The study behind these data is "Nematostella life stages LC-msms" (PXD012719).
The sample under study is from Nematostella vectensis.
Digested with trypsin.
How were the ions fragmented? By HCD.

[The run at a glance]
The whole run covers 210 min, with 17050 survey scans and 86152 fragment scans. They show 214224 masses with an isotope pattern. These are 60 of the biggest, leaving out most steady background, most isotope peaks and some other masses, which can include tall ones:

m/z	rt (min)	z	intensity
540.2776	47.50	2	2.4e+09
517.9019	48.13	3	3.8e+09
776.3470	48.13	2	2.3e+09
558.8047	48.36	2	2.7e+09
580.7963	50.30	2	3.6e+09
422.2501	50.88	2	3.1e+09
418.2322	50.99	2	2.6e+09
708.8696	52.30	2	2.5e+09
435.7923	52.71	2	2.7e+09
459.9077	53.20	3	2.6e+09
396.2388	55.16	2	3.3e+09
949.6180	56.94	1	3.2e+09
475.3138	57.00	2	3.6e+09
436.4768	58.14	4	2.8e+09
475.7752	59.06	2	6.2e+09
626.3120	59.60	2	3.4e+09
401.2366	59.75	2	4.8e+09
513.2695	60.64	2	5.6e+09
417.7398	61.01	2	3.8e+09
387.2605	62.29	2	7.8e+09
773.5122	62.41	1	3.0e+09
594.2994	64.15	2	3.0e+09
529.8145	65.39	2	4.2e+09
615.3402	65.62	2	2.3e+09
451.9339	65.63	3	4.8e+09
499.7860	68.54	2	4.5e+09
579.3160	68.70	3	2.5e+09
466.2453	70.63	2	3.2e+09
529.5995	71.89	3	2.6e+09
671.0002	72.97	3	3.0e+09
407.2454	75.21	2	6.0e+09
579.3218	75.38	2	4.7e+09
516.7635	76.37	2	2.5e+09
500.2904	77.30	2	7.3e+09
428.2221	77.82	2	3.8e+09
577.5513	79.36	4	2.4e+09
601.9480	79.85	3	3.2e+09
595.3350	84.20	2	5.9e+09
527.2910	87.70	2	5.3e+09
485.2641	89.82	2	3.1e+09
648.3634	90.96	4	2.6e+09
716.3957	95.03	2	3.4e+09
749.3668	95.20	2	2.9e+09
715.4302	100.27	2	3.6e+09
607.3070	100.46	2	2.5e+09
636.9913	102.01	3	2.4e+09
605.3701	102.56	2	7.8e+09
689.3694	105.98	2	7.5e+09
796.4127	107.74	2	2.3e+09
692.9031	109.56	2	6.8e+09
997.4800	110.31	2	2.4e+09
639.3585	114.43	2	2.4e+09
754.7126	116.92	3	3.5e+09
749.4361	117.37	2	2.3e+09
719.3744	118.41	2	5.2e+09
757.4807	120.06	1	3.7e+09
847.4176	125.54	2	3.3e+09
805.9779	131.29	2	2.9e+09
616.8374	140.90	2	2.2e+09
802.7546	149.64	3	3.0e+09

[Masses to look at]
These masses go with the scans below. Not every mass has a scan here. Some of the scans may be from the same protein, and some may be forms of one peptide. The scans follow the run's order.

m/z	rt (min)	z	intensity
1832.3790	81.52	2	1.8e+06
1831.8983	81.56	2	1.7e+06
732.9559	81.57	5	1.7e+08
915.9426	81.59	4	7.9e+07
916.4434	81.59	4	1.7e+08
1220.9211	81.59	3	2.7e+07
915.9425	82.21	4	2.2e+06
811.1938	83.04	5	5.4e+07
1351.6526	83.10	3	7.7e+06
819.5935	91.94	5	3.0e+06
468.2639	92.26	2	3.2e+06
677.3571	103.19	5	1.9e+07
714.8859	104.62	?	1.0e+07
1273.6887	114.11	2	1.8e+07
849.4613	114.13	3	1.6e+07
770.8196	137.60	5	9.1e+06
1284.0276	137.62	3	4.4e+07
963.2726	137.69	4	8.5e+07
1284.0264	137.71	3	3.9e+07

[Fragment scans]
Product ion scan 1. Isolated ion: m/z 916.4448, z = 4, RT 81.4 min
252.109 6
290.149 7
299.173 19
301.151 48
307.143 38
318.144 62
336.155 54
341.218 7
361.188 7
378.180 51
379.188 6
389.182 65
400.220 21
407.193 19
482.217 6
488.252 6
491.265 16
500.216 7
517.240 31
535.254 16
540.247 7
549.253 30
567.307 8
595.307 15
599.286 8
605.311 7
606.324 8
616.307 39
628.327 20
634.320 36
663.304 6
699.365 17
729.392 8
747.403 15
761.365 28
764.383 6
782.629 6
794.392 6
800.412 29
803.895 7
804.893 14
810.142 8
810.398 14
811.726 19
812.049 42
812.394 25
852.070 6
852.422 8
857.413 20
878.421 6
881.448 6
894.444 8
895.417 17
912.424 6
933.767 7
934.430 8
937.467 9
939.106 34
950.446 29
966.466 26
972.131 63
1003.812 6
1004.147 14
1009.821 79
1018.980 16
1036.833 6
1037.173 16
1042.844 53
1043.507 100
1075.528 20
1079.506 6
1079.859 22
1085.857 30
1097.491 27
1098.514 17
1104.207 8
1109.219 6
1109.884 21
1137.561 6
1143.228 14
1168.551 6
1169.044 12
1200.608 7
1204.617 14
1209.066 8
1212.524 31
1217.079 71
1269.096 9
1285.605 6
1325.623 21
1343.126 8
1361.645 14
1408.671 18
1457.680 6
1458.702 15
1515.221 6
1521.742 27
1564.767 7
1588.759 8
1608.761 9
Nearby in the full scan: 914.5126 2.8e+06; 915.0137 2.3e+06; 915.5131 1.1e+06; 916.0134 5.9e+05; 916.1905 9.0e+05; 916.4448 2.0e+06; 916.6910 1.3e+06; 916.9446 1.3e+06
Proposed peptide: SFTAQVIVMNHPGEIHAGYSPVLDC[Carbamidomethyl]HTAHIAC[Carbamidomethyl]K with an M+2 precursor, probability 98%
Peak annotations: int NH at 252.109, int AQV at 299.173, int TAQ at 301.151, y2 at 307.143, b3-H2O at 318.144, b3 at 336.155, int QVI at 341.218, y3 at 378.180, b4-H2O at 389.182, int TAQV at 400.220, b4 at 407.193, int VMNH at 482.217, y4 at 491.265, b5-H2O at 517.240, b5 at 535.254, y9-H2O 2+ at 540.247, y9 2+ at 549.253, a6 at 606.324, b6-H2O at 616.307, y5 at 628.327, b6 at 634.320, y11 2+ at 663.304, y6 at 699.365, b7-H2O at 729.392, b7 at 747.403, y13 2+ at 761.365, y7 at 800.412, b15-H2O 2+ at 803.895, y14 2+ at 804.893, y22 3+ at 811.726, y23 3+ at 857.413, b16 2+ at 881.448, y24 3+ at 895.417, y8 at 937.467, y25 3+ at 939.106, y17 2+ at 950.446, y26 3+ at 972.131, y27 3+ at 1009.821, y18 2+ at 1018.980, y28 3+ at 1042.844, y19 2+ at 1075.528, y9-H2O at 1079.506, y9 at 1097.491, y30 3+ at 1109.219, y21 2+ at 1168.551, y21 2+ 13C at 1169.044, y10 at 1212.524, y22 2+ at 1217.079, y23 2+ at 1285.605, y11 at 1325.623, y26 2+ at 1457.680, y13 at 1521.742, y14 at 1608.761

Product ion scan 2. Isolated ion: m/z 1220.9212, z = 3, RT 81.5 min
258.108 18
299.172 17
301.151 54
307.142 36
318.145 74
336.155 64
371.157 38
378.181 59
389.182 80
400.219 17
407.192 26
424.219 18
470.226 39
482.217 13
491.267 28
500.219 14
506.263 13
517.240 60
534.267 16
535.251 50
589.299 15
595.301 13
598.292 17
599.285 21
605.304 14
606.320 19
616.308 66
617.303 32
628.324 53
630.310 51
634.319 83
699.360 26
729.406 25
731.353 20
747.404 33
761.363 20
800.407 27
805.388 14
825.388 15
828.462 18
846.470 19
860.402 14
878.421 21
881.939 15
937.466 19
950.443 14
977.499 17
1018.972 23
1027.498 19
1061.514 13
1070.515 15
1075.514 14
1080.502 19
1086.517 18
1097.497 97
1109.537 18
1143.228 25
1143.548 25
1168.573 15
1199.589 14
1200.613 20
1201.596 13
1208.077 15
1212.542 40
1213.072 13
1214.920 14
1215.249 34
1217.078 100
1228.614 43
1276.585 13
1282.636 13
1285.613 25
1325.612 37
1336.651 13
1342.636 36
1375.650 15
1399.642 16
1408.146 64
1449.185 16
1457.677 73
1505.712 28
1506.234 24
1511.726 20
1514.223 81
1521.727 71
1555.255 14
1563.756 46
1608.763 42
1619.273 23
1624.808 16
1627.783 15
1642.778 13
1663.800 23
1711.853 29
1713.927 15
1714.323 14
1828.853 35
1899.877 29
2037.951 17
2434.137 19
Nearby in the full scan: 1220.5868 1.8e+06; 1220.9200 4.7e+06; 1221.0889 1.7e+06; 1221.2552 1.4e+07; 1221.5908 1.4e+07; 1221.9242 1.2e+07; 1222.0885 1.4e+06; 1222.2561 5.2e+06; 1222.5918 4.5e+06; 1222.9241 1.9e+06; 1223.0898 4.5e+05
Proposed peptide: SFTAQVIVMNHPGEIHAGYSPVLDC[Carbamidomethyl]HTAHIAC[Carbamidomethyl]K, probability 99%
Peak annotations: int AQV at 299.172, int TAQ at 301.151, y2 at 307.142, b3-H2O at 318.145, b3 at 336.155, y3 at 378.181, b4-H2O at 389.182, int TAQV at 400.219, b4 at 407.192, int VMNH at 482.217, y4 at 491.267, b5-H2O at 517.240, int PGEIH at 534.267, b5 at 535.251, int PGEIHA at 605.304, a6 at 606.320, b6-H2O at 616.308, y5 at 628.324, b6 at 634.319, y6 at 699.360, b7 at 747.404, y13 2+ at 761.363, y7 at 800.407, b8-H2O at 828.462, b8 at 846.470, y8 at 937.466, y17 2+ at 950.443, y18 2+ at 1018.972, b20-H2O 2+ at 1061.514, b20 2+ at 1070.515, y19 2+ at 1075.514, y9 at 1097.497, b22 2+ at 1168.573, a11 at 1200.613, y22-H2O 2+ at 1208.077, parent-H2O 3+ at 1214.920, parent-NH3 3+ at 1215.249, y22 2+ at 1217.078, b11 at 1228.614, y23-H2O 2+ at 1276.585, b24 2+ at 1282.636, y23 2+ at 1285.613, y11 at 1325.612, y24 2+ at 1342.636, y25-NH3 2+ at 1399.642, y25 2+ at 1408.146, y26 2+ at 1457.677, y27-NH3 2+ at 1505.712, b14 at 1511.726, y27 2+ at 1514.223, y13 at 1521.727, y28-NH3 2+ at 1555.255, y28 2+ at 1563.756, y14 at 1608.763, y29-NH3 2+ at 1619.273, b15 at 1624.808, y29 2+ at 1627.783, y16 at 1828.853, y17 at 1899.877

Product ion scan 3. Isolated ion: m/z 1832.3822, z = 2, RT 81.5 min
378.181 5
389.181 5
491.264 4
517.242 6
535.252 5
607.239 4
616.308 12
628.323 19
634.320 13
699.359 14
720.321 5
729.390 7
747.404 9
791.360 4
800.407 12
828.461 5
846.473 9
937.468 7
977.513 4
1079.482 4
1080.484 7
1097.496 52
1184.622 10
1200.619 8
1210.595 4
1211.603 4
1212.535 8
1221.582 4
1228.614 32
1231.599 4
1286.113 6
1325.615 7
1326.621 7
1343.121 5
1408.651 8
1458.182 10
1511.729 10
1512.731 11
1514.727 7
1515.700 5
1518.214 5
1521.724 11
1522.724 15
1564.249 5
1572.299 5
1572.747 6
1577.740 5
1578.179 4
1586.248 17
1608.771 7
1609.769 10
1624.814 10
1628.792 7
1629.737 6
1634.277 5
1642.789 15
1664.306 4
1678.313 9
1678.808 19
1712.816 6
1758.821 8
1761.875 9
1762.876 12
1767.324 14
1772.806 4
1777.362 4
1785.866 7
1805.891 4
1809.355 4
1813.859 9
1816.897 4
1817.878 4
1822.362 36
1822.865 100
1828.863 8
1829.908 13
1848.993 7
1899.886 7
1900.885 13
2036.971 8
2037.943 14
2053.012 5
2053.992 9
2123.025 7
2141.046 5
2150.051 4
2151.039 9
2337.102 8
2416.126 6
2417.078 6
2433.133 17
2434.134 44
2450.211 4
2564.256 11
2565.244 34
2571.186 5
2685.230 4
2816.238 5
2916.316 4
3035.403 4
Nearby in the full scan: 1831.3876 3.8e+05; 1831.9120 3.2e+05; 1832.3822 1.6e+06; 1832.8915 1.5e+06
Proposed peptide: SFTAQVIVMN[Deamidated]HPGEIHAGYSPVLDC[Carbamidomethyl]HTAHIAC[Carbamidomethyl]K with an M+2 precursor, probability 90%
Peak annotations: y3 at 378.181, b4-H2O at 389.181, y4 at 491.264, b5-H2O at 517.242, b5 at 535.252, b6-H2O at 616.308, y5 at 628.323, b6 at 634.320, y6 at 699.359, b7-H2O at 729.390, b7 at 747.404, y7 at 800.407, b8-H2O at 828.461, b8 at 846.473, y8 at 937.468, b9 at 977.513, y9-H2O at 1079.482, y9-NH3 at 1080.484, y9 at 1097.496, b11-H2O at 1211.603, y10 at 1212.535, y11 at 1325.615, y11 13C at 1326.621, y24 2+ at 1343.121, y25 2+ at 1408.651, y26 2+ at 1458.182, b14 at 1512.731, y27 2+ at 1514.727, y13 at 1521.724, y13 13C at 1522.724, y28 2+ at 1564.249, b29-NH3 2+ at 1577.740, b29 2+ at 1586.248, y14 at 1608.771, y14 13C at 1609.769, b30-NH3 2+ at 1634.277, b30 2+ at 1642.789, b31 2+ at 1678.313, b31 2+ 13C at 1678.808, b16 at 1762.876, b17-NH3 at 1816.897, parent-H2O 2+ at 1822.362, parent-NH3 2+ at 1822.865, y16 at 1828.863, y17 at 1899.886, y17 13C at 1900.885, y18 at 2036.971, b19 at 2053.992, b20-H2O at 2123.025, b20 at 2141.046, y19 at 2150.051, y19 13C at 2151.039, b22 at 2337.102, y22-NH3 at 2416.126, y22 at 2433.133, y22 13C at 2434.134, b23 at 2450.211, b24 at 2565.244, y24 at 2685.230, y25 at 2816.238

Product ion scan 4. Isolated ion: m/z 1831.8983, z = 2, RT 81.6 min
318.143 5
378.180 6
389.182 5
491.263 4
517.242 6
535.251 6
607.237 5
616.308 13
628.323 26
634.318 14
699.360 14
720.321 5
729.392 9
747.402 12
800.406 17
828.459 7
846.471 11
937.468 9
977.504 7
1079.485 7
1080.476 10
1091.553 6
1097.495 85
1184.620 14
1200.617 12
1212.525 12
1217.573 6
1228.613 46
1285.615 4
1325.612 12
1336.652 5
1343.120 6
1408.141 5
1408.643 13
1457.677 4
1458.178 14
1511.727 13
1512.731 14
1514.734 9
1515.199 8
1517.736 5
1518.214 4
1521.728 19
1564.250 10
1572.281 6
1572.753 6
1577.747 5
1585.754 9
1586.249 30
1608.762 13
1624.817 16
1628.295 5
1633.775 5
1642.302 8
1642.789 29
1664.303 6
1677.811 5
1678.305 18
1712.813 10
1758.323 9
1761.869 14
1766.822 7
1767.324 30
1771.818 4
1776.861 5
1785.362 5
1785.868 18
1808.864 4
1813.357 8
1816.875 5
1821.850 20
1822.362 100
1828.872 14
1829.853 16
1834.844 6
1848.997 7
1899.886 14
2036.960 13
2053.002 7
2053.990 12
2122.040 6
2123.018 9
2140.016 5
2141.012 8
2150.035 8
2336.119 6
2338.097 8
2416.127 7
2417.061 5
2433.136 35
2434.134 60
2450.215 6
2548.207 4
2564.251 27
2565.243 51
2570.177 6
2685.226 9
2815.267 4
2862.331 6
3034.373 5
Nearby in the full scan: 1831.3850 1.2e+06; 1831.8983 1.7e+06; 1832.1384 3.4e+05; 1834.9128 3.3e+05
Proposed peptide: SFTAQVIVMNHPGEIHAGYSPVLDC[Carbamidomethyl]HTAHIAC[Carbamidomethyl]K with an M+2 precursor, probability 90%
Peak annotations: b3-H2O at 318.143, y3 at 378.180, b4-H2O at 389.182, y4 at 491.263, b5-H2O at 517.242, b5 at 535.251, b6-H2O at 616.308, y5 at 628.323, b6 at 634.318, y6 at 699.360, b7-H2O at 729.392, b7 at 747.402, y7 at 800.406, b8-H2O at 828.459, b8 at 846.471, y8 at 937.468, b9 at 977.504, y9-H2O at 1079.485, y9-NH3 at 1080.476, b10 at 1091.553, y9 at 1097.495, a11 at 1200.617, y10 at 1212.525, b11 at 1228.613, y23 2+ at 1285.615, y11 at 1325.612, y25 2+ at 1408.141, y25 2+ 13C at 1408.643, y26 2+ at 1457.677, y26 2+ 13C at 1458.178, b14 at 1511.727, b14 13C at 1512.731, y13 at 1521.728, b29 2+ at 1585.754, b29 2+ 13C at 1586.249, y14 at 1608.762, b15 at 1624.817, b30-NH3 2+ at 1633.775, b30 2+ at 1642.302, b30 2+ 13C at 1642.789, b31 2+ at 1677.811, b31 2+ 13C at 1678.305, b16 at 1761.869, y15 at 1771.818, parent-H2O 2+ at 1821.850, parent-NH3 2+ at 1822.362, y17 at 1899.886, y18 at 2036.960, b19 at 2053.002, b19 13C at 2053.990, b20-H2O at 2122.040, b20-NH3 at 2123.018, b20 at 2140.016, b20 13C at 2141.012, y19 at 2150.035, b22 at 2336.119, y22-NH3 at 2416.127, y22 at 2433.136, y22 13C at 2434.134, b24 at 2564.251, b24 13C at 2565.243, y23 at 2570.177, y25 at 2815.267

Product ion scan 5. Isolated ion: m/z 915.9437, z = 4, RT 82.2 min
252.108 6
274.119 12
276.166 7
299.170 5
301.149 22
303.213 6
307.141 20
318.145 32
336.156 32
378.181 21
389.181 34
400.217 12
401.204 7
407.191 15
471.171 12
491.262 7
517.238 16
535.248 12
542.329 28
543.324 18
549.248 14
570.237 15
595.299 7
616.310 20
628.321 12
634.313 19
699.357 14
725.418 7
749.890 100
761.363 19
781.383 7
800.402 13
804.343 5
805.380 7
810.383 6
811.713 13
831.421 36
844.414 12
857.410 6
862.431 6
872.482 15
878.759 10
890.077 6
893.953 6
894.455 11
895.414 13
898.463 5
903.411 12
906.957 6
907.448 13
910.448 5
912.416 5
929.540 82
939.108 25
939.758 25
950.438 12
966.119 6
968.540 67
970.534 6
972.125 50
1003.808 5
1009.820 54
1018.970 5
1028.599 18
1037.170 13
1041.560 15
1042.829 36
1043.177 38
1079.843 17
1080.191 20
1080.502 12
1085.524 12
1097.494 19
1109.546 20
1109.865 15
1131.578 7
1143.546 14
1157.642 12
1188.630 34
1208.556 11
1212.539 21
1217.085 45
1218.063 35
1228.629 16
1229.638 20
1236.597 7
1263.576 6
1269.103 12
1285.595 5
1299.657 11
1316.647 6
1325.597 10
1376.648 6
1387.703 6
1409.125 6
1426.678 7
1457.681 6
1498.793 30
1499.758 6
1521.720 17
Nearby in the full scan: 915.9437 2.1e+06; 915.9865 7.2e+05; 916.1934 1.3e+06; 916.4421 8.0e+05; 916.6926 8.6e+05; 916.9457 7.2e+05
Same neutral mass as scan 2, at another charge. Recurring here: that scan's y11, y13, y13 2+, y17 2+, y18 2+, y22 2+, y23 2+ and y26 2+.
Proposed peptide: SFTAQVIVMNHPGEIHAGYSPVLDC[Carbamidomethyl]HTAHIAC[Carbamidomethyl]K, probability 99%
Peak annotations: int AQV at 299.170, int TAQ at 301.149, y2 at 307.141, b3-H2O at 318.145, b3 at 336.156, y3 at 378.181, b4-H2O at 389.181, int TAQV at 400.217, b4 at 407.191, y4 at 491.262, b5-H2O at 517.238, b5 at 535.248, y9 2+ at 549.248, b6-H2O at 616.310, y5 at 628.321, b6 at 634.313, y6 at 699.357, y13 2+ at 761.363, y7 at 800.402, y22 3+ at 811.713, y23 3+ at 857.410, y24 3+ at 895.414, y25 3+ at 939.108, y17 2+ at 950.438, y26 3+ at 972.125, y27 3+ at 1009.820, y18 2+ at 1018.970, y28 3+ at 1042.829, y29 3+ at 1085.524, y9 at 1097.494, y22-NH3 2+ at 1208.556, y10 at 1212.539, y22 2+ at 1217.085, b11 at 1228.629, b11 13C at 1229.638, y23 2+ at 1285.595, y11 at 1325.597, y26 2+ at 1457.681, y13 at 1521.720

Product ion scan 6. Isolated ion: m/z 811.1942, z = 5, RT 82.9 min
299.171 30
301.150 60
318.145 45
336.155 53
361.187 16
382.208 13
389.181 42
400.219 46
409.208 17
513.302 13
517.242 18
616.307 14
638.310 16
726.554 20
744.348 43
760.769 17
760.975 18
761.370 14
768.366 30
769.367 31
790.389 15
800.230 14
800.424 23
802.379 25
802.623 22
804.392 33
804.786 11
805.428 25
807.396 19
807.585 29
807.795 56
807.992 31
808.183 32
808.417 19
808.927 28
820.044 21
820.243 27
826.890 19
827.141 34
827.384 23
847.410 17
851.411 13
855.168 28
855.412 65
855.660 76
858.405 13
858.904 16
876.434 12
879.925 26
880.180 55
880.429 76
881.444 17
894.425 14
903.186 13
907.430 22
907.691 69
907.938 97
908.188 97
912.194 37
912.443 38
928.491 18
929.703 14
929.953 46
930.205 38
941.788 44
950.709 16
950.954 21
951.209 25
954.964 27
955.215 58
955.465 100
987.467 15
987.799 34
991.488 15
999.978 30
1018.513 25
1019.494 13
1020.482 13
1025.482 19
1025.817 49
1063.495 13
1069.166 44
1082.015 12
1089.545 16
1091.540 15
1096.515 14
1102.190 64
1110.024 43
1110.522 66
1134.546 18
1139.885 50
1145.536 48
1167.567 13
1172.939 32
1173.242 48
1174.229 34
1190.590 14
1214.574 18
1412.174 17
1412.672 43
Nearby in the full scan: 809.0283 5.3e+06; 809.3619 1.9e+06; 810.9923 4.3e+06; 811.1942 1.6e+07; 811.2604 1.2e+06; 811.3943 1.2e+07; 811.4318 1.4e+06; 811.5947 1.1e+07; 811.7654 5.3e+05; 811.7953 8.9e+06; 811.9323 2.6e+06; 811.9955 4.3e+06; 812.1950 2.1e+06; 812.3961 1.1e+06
Proposed peptide: SFTAQVIVMNHPGEIHAGYSPVLDC[Carbamidomethyl]HTAHIAC[Carbamidomethyl]KFDK with an M+1 precursor, probability 95%
Peak annotations: int AQV at 299.171, int TAQ at 301.150, b3-H2O at 318.145, b3 at 336.155, b4-H2O at 389.181, int TAQV at 400.219, y3 at 409.208, b5-H2O at 517.242, b6-H2O at 616.307, y12 2+ at 744.348, y6 at 768.366, y6 13C at 769.367, b15-NH3 2+ at 804.392, parent-H2O 5+ at 807.396, parent-NH3 5+ at 807.585, y22 3+ at 847.410, b24 3+ at 855.412, y14 2+ at 858.405, y14 2+ 13C at 858.904, y7 at 881.444, y15 2+ at 907.938, y25 3+ at 941.788, y26 3+ at 987.467, y26 3+ 13C at 987.799, y17 2+ at 999.978, y8 at 1018.513, y27 3+ at 1025.482, y27 3+ 13C at 1025.817, y28 3+ at 1069.166, y9 at 1089.545, b10 at 1091.540, y29 3+ at 1102.190, y19 2+ at 1110.024, b21-NH3 2+ at 1110.522, y30 3+ at 1139.885, y20 2+ at 1145.536, y10 at 1190.590, y25 2+ at 1412.174, y25 2+ 13C at 1412.672

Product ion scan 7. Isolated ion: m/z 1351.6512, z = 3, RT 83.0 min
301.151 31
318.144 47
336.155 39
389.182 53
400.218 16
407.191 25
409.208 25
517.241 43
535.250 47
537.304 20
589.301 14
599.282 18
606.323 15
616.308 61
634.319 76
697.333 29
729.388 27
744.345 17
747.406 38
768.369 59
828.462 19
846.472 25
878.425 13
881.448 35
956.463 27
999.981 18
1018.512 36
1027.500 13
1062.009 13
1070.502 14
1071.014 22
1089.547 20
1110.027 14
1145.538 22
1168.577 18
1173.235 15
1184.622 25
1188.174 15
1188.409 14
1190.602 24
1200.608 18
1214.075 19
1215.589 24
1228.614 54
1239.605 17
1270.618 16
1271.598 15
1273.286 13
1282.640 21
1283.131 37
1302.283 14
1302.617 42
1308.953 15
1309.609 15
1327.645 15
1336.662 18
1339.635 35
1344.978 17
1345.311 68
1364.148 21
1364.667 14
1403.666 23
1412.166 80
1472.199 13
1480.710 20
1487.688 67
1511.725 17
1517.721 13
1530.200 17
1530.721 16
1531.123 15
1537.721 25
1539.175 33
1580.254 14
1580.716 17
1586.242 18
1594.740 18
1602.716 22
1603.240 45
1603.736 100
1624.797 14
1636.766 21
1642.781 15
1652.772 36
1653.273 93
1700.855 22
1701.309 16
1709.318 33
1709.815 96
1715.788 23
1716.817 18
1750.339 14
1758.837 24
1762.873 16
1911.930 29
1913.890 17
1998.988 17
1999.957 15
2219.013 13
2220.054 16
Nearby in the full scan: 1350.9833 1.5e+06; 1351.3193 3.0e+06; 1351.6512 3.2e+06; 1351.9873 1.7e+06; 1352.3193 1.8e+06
Proposed peptide: SFTAQVIVMNHPGEIHAGYSPVLDC[Carbamidomethyl]HTAHIAC[Carbamidomethyl]KFDK with an M+2 precursor, probability 99%
Peak annotations: int TAQ at 301.151, b3-H2O at 318.144, b3 at 336.155, b4-H2O at 389.182, int TAQV at 400.218, b4 at 407.191, y3 at 409.208, b5-H2O at 517.241, b5 at 535.250, y4 at 537.304, a6 at 606.323, b6-H2O at 616.308, b6 at 634.319, y5 at 697.333, b7-H2O at 729.388, y12 2+ at 744.345, b7 at 747.406, y6 at 768.369, b8-H2O at 828.462, b8 at 846.472, y7 at 881.448, y16 2+ at 956.463, y17 2+ at 999.981, y8 at 1018.512, b20-NH3 2+ at 1062.009, b20 2+ at 1070.502, y9 at 1089.547, y19 2+ at 1110.027, y20 2+ at 1145.538, b22 2+ at 1168.577, y10 at 1190.602, y21 2+ at 1214.075, b11 at 1228.614, y22 2+ at 1270.618, b24 2+ at 1282.640, b24 2+ 13C at 1283.131, y11 at 1327.645, parent-H2O 3+ at 1344.978, parent-NH3 3+ at 1345.311, b13-H2O at 1364.667, y25-NH3 2+ at 1403.666, y25 2+ at 1412.166, y26-NH3 2+ at 1472.199, y26 2+ at 1480.710, y12 at 1487.688, b14 at 1511.725, y27 2+ at 1537.721, y28-NH3 2+ at 1594.740, y13 at 1602.716, y28 2+ at 1603.240, y28 2+ 13C at 1603.736, b15 at 1624.797, y29 2+ at 1652.772, y29 2+ 13C at 1653.273, y30 2+ at 1709.318, y30 2+ 13C at 1709.815, y14 at 1715.788, y31-NH3 2+ at 1750.339, y31 2+ at 1758.837, y16 at 1911.930, y19 at 2219.013, b21-NH3 at 2220.054

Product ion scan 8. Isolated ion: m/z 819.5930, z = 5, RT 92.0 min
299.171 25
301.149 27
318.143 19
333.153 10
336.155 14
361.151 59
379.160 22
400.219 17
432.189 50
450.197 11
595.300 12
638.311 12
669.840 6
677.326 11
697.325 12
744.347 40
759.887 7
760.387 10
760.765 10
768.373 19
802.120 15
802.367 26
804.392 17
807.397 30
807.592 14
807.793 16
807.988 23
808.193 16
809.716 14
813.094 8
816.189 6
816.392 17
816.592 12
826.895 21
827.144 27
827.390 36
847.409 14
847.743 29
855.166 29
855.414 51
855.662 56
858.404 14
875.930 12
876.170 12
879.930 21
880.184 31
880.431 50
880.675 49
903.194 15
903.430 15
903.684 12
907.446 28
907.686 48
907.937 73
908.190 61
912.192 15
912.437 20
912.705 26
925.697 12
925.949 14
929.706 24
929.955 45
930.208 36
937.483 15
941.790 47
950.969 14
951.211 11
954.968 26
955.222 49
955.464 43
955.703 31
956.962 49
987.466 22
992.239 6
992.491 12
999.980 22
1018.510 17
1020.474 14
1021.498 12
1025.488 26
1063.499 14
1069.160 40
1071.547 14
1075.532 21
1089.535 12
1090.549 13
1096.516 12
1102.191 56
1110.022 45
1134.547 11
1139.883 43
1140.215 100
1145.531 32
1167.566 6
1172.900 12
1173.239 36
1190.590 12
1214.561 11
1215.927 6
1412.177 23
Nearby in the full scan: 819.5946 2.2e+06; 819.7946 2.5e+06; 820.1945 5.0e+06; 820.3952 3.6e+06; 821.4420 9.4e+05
Proposed peptide: [Carbamyl]-SFTAQVIVMNHPGEIHAGYSPVLDC[Carbamidomethyl]HTAHIAC[Carbamidomethyl]KFDK, probability 90%
Peak annotations: int AQV at 299.171, int TAQ at 301.149, b3-H2O at 361.151, b3 at 379.160, int TAQV at 400.219, b4-H2O at 432.189, b4 at 450.197, b6 at 677.326, y5 at 697.325, y12 2+ at 744.347, y6 at 768.373, y21 3+ at 809.716, parent-NH3 5+ at 816.189, parent-NH3 5+ 13C at 816.392, parent-NH3 5+ 13C2 at 816.592, y22 3+ at 847.409, y22 3+ 13C at 847.743, y14 2+ at 858.404, y15 2+ at 907.937, b17-NH3 2+ at 929.955, y25 3+ at 941.790, y26 3+ at 987.466, y17 2+ at 999.980, y8 at 1018.510, y27 3+ at 1025.488, y28 3+ at 1069.160, y9-H2O at 1071.547, y9 at 1089.535, y29 3+ at 1102.191, y19 2+ at 1110.022, b10 at 1134.547, y30 3+ at 1139.883, y30 3+ 13C at 1140.215, y20 2+ at 1145.531, y31 3+ at 1172.900, y31 3+ 13C at 1173.239, y10 at 1190.590, y25 2+ at 1412.177

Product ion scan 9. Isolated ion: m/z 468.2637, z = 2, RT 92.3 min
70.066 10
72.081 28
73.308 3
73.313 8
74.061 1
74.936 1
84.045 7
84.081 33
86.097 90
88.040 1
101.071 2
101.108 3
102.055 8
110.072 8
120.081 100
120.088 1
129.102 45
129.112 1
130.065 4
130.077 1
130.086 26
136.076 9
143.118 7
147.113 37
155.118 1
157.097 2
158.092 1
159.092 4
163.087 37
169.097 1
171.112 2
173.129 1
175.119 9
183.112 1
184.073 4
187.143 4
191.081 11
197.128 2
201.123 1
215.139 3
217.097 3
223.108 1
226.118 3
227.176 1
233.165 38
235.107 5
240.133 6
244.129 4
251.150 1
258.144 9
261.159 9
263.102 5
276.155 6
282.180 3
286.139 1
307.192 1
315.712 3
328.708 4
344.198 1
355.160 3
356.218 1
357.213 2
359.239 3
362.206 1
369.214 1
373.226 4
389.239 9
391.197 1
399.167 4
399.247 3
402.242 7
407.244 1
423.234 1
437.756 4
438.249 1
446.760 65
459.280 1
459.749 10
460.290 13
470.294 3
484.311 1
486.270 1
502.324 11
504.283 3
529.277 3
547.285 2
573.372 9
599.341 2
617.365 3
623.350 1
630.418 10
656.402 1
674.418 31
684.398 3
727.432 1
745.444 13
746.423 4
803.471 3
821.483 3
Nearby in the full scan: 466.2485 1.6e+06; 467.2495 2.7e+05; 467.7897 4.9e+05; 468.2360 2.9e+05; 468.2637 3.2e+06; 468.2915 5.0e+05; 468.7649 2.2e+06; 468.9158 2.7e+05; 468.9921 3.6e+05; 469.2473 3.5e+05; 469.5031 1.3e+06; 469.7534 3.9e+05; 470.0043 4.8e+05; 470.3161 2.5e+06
Proposed peptide: [Carbamyl]-FDKLLEK, probability 90%
Peak annotations: immonium E-H2O at 84.045, immonium K-NH3 at 84.081, immonium L/I at 86.097, immonium D at 88.040, immonium K at 101.108, immonium E at 102.055, immonium F at 120.081, y1-H2O at 129.102, y1-NH3 at 130.086, y1 at 147.113, a1 at 163.087, b1 at 191.081, int LL at 227.176, int DK at 244.129, y2-H2O at 258.144, y2 at 276.155, y5 2+ at 315.712, int LLE at 356.218, int DKL at 357.213, y6 2+ at 373.226, y3 at 389.239, parent-NH3 2+ at 459.749, int DKLL at 470.294, y4-H2O at 484.311, y4 at 502.324, b4-H2O at 529.277, b4 at 547.285, y5 at 630.418, y6-H2O at 727.432, y6 at 745.444

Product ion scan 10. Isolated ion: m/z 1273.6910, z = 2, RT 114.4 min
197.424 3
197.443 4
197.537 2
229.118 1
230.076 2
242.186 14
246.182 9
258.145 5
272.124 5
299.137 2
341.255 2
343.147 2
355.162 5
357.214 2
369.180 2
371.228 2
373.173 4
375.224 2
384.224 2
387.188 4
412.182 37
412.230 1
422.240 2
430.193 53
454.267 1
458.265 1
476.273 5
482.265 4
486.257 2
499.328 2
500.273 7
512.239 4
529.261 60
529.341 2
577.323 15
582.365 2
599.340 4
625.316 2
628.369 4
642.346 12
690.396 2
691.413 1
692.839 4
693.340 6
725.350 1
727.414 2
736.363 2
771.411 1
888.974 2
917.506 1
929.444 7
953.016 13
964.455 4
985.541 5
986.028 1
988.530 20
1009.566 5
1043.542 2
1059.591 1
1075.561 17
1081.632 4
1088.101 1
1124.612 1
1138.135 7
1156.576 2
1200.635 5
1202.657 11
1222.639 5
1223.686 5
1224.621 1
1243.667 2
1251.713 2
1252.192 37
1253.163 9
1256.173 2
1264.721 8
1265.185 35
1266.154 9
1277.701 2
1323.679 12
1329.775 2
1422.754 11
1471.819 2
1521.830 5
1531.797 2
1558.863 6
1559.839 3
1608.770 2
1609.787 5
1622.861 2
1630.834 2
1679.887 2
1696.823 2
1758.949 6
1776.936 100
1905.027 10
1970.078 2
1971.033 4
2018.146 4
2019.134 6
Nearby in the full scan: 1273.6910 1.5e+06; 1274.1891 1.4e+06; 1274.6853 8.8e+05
Proposed peptide: [Carbamyl]-VETGVLKPGTVVTFSPSNITTEVK, probability 90%
Peak annotations: int EV at 229.118, int LK at 242.186, y2 at 246.182, int TGV at 258.145, b2 at 272.124, int PSN at 299.137, int VLK at 341.255, b3-H2O at 355.162, y3-H2O at 357.214, int TGVL at 371.228, b3 at 373.173, y3 at 375.224, int KPGT at 384.224, int ETGV at 387.188, b4-H2O at 412.182, b4 at 430.193, int PGTVV at 454.267, y4-H2O at 458.265, y4 at 476.273, b5 at 529.261, y5 at 577.323, b6 at 642.346, y6 at 690.396, b14-H2O 2+ at 727.414, b15-NH3 2+ at 771.411, y17 2+ at 888.974, y18 2+ at 953.016, b19 2+ at 985.541, y9 at 988.530, y19 2+ at 1009.566, y10 at 1075.561, y22 2+ at 1138.135, b23 2+ at 1200.635, y23 2+ at 1202.657, y11 at 1222.639, b12 at 1223.686, parent-NH3 2+ at 1265.185, y12 at 1323.679, y13 at 1422.754, b14 at 1471.819, y14 at 1521.830, b15 at 1558.863, y15 at 1622.861, y16 at 1679.887, y17-H2O at 1758.949, y17 at 1776.936, y18 at 1905.027, b19 at 1970.078, y19 at 2018.146, y19 13C at 2019.134

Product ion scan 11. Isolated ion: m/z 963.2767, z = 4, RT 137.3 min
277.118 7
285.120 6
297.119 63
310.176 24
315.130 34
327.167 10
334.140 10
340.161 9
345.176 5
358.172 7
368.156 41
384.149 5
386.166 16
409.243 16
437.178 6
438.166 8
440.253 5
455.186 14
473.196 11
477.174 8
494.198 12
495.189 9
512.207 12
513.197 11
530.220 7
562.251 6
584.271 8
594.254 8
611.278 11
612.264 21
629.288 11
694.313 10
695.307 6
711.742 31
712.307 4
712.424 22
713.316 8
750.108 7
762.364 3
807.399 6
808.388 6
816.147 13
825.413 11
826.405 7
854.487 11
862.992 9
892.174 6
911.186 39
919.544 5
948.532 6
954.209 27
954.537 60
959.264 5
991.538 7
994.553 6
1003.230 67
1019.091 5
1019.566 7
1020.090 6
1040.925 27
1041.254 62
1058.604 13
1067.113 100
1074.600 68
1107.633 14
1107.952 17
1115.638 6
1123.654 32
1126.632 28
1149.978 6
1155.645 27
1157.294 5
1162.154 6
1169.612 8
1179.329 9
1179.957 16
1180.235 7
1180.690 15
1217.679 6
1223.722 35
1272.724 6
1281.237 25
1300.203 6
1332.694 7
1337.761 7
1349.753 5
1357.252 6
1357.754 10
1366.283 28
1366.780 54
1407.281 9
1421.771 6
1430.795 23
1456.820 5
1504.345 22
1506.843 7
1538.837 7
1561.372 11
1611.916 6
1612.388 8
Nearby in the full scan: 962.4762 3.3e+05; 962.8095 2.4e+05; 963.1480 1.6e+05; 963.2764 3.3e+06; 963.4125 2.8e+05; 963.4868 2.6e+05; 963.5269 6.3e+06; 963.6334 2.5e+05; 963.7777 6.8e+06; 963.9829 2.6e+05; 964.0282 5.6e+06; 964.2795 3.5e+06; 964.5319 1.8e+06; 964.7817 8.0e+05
Proposed peptide: EANASGVTLFEGLDSILPPSRPSGLPLRLPLQDVYK, probability 90%
Peak annotations: int FE at 277.118, b3-H2O at 297.119, y2 at 310.176, b3 at 315.130, int FEG at 334.140, int SGVT at 345.176, a4 at 358.172, b4-H2O at 368.156, b4 at 386.166, y3 at 409.243, b5-H2O at 455.186, b5 at 473.196, b6-H2O at 512.207, b6-NH3 at 513.197, b6 at 530.220, b7-H2O at 611.278, b7-NH3 at 612.264, b7 at 629.288, y19 3+ at 711.742, b8-NH3 at 713.316, y22 3+ at 816.147, b9-H2O at 825.413, b9-NH3 at 826.405, y23 3+ at 854.487, y24 3+ at 892.174, y25 3+ at 911.186, y26 3+ at 954.209, y26 3+ 13C at 954.537, y27 3+ at 1003.230, y28 3+ at 1040.925, y28 3+ 13C at 1041.254, y19-NH3 2+ at 1058.604, y19 2+ at 1067.113, y29 3+ at 1074.600, y30 3+ at 1107.633, y20 2+ at 1123.654, y31 3+ at 1126.632, y32 3+ at 1155.645, y33 3+ at 1179.329, y22 2+ at 1223.722, y23-NH3 2+ at 1272.724, y23 2+ at 1281.237, y24 2+ at 1337.761, y25-H2O 2+ at 1357.252, y25-NH3 2+ at 1357.754, y25 2+ at 1366.283, y25 2+ 13C at 1366.780, y26-H2O 2+ at 1421.771, y26 2+ at 1430.795, y27 2+ at 1504.345

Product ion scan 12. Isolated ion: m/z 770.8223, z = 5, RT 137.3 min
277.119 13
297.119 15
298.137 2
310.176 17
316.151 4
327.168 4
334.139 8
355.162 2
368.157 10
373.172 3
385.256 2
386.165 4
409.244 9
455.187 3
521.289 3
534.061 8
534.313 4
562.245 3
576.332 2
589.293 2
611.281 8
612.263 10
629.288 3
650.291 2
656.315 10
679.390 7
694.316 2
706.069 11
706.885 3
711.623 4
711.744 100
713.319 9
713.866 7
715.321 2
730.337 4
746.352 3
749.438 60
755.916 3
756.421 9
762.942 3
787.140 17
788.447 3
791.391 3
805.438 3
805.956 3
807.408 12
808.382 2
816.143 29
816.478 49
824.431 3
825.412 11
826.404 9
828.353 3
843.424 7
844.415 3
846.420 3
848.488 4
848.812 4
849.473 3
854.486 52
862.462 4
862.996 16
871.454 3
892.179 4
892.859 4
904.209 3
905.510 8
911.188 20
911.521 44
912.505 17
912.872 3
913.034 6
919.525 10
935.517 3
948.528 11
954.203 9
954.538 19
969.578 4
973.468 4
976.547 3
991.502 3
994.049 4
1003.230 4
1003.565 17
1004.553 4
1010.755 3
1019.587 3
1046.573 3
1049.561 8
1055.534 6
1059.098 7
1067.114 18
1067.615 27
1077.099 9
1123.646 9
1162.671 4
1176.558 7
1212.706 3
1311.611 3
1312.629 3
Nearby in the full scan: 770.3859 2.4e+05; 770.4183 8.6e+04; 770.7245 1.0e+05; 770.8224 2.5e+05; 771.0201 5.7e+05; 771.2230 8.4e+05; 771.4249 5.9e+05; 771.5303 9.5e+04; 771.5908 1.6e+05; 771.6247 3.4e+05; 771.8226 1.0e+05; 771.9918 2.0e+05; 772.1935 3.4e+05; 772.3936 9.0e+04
The same neutral mass as scan 11, in a different charge state and at about the same time. Shared peaks include scan 11's y19 3+, y20 2+, y22 3+, y23 3+, y24 3+, y25 3+, y26 3+ and y27 3+.
Proposed peptide: EANASGVTLFEGLDSILPPSRPSGLPLRLPLQDVYK, probability 90%
Peak annotations: int FE at 277.119, b3-H2O at 297.119, y2 at 310.176, int LDS at 316.151, int FEG at 334.139, b4-H2O at 368.157, int GLDS at 373.172, b4 at 386.165, y3 at 409.244, b5-H2O at 455.187, b7-H2O at 611.281, b7-NH3 at 612.263, b7 at 629.288, y18 3+ at 679.390, y19 3+ at 711.744, b8 at 730.337, y20 3+ at 749.438, y21 3+ at 787.140, y22 3+ at 816.143, y22 3+ 13C at 816.478, b9-H2O at 825.412, b9 at 843.424, y15 2+ at 848.488, y23 3+ at 854.486, y7 at 862.462, y24 3+ at 892.179, y25 3+ at 911.188, y25 3+ 13C at 911.521, y26 3+ at 954.203, y26 3+ 13C at 954.538, b10-NH3 at 973.468, y27 3+ at 1003.230, y19 2+ at 1067.114, y19 2+ 13C at 1067.615, y20 2+ at 1123.646, b12 at 1176.558

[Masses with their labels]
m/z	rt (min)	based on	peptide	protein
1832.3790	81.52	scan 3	SFTAQVIVMN[Deamidated]HPGEIHAGYSPVLDC[Carbamidomethyl]HTAHIAC[Carbamidomethyl]K with an M+2 precursor	Elongation factor 1-alpha (A7SSW8)
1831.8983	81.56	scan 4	SFTAQVIVMNHPGEIHAGYSPVLDC[Carbamidomethyl]HTAHIAC[Carbamidomethyl]K with an M+2 precursor	Elongation factor 1-alpha (A7SSW8)
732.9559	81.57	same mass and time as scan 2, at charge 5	SFTAQVIVMNHPGEIHAGYSPVLDC[Carbamidomethyl]HTAHIAC[Carbamidomethyl]K	Elongation factor 1-alpha (A7SSW8)
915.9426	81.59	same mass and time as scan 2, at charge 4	SFTAQVIVMNHPGEIHAGYSPVLDC[Carbamidomethyl]HTAHIAC[Carbamidomethyl]K	Elongation factor 1-alpha (A7SSW8)
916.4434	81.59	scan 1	SFTAQVIVMNHPGEIHAGYSPVLDC[Carbamidomethyl]HTAHIAC[Carbamidomethyl]K with an M+2 precursor	Elongation factor 1-alpha (A7SSW8)
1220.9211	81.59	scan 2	SFTAQVIVMNHPGEIHAGYSPVLDC[Carbamidomethyl]HTAHIAC[Carbamidomethyl]K	Elongation factor 1-alpha (A7SSW8)
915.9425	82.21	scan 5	SFTAQVIVMNHPGEIHAGYSPVLDC[Carbamidomethyl]HTAHIAC[Carbamidomethyl]K	Elongation factor 1-alpha (A7SSW8)
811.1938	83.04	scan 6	SFTAQVIVMNHPGEIHAGYSPVLDC[Carbamidomethyl]HTAHIAC[Carbamidomethyl]KFDK with an M+1 precursor	Elongation factor 1-alpha (A7SSW8)
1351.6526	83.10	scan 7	SFTAQVIVMNHPGEIHAGYSPVLDC[Carbamidomethyl]HTAHIAC[Carbamidomethyl]KFDK with an M+2 precursor	Elongation factor 1-alpha (A7SSW8)
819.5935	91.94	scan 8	[Carbamyl]-SFTAQVIVMNHPGEIHAGYSPVLDC[Carbamidomethyl]HTAHIAC[Carbamidomethyl]KFDK	Elongation factor 1-alpha (A7SSW8)
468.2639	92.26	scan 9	[Carbamyl]-FDKLLEK	Elongation factor 1-alpha (A7SSW8)
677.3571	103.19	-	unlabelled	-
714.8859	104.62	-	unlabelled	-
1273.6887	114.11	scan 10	[Carbamyl]-VETGVLKPGTVVTFSPSNITTEVK	Elongation factor 1-alpha (A7SSW8)
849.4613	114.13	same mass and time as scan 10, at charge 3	[Carbamyl]-VETGVLKPGTVVTFSPSNITTEVK	Elongation factor 1-alpha (A7SSW8)
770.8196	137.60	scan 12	EANASGVTLFEGLDSILPPSRPSGLPLRLPLQDVYK	Elongation factor 1-alpha (A7SSW8)
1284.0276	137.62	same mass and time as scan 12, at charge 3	EANASGVTLFEGLDSILPPSRPSGLPLRLPLQDVYK	Elongation factor 1-alpha (A7SSW8)
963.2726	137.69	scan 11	EANASGVTLFEGLDSILPPSRPSGLPLRLPLQDVYK	Elongation factor 1-alpha (A7SSW8)
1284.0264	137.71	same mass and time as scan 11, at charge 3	EANASGVTLFEGLDSILPPSRPSGLPLRLPLQDVYK	Elongation factor 1-alpha (A7SSW8)

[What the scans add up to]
- Scans 1, 2, 3, 4, 5, 6, 7, 8, 9, 10, 11 and 12: 5 peptides of Elongation factor 1-alpha (NEMVEDRAFT_v1g247215, A7SSW8). These scans cover residues 226-261, 273-296 and 345-384 of its 472 residues.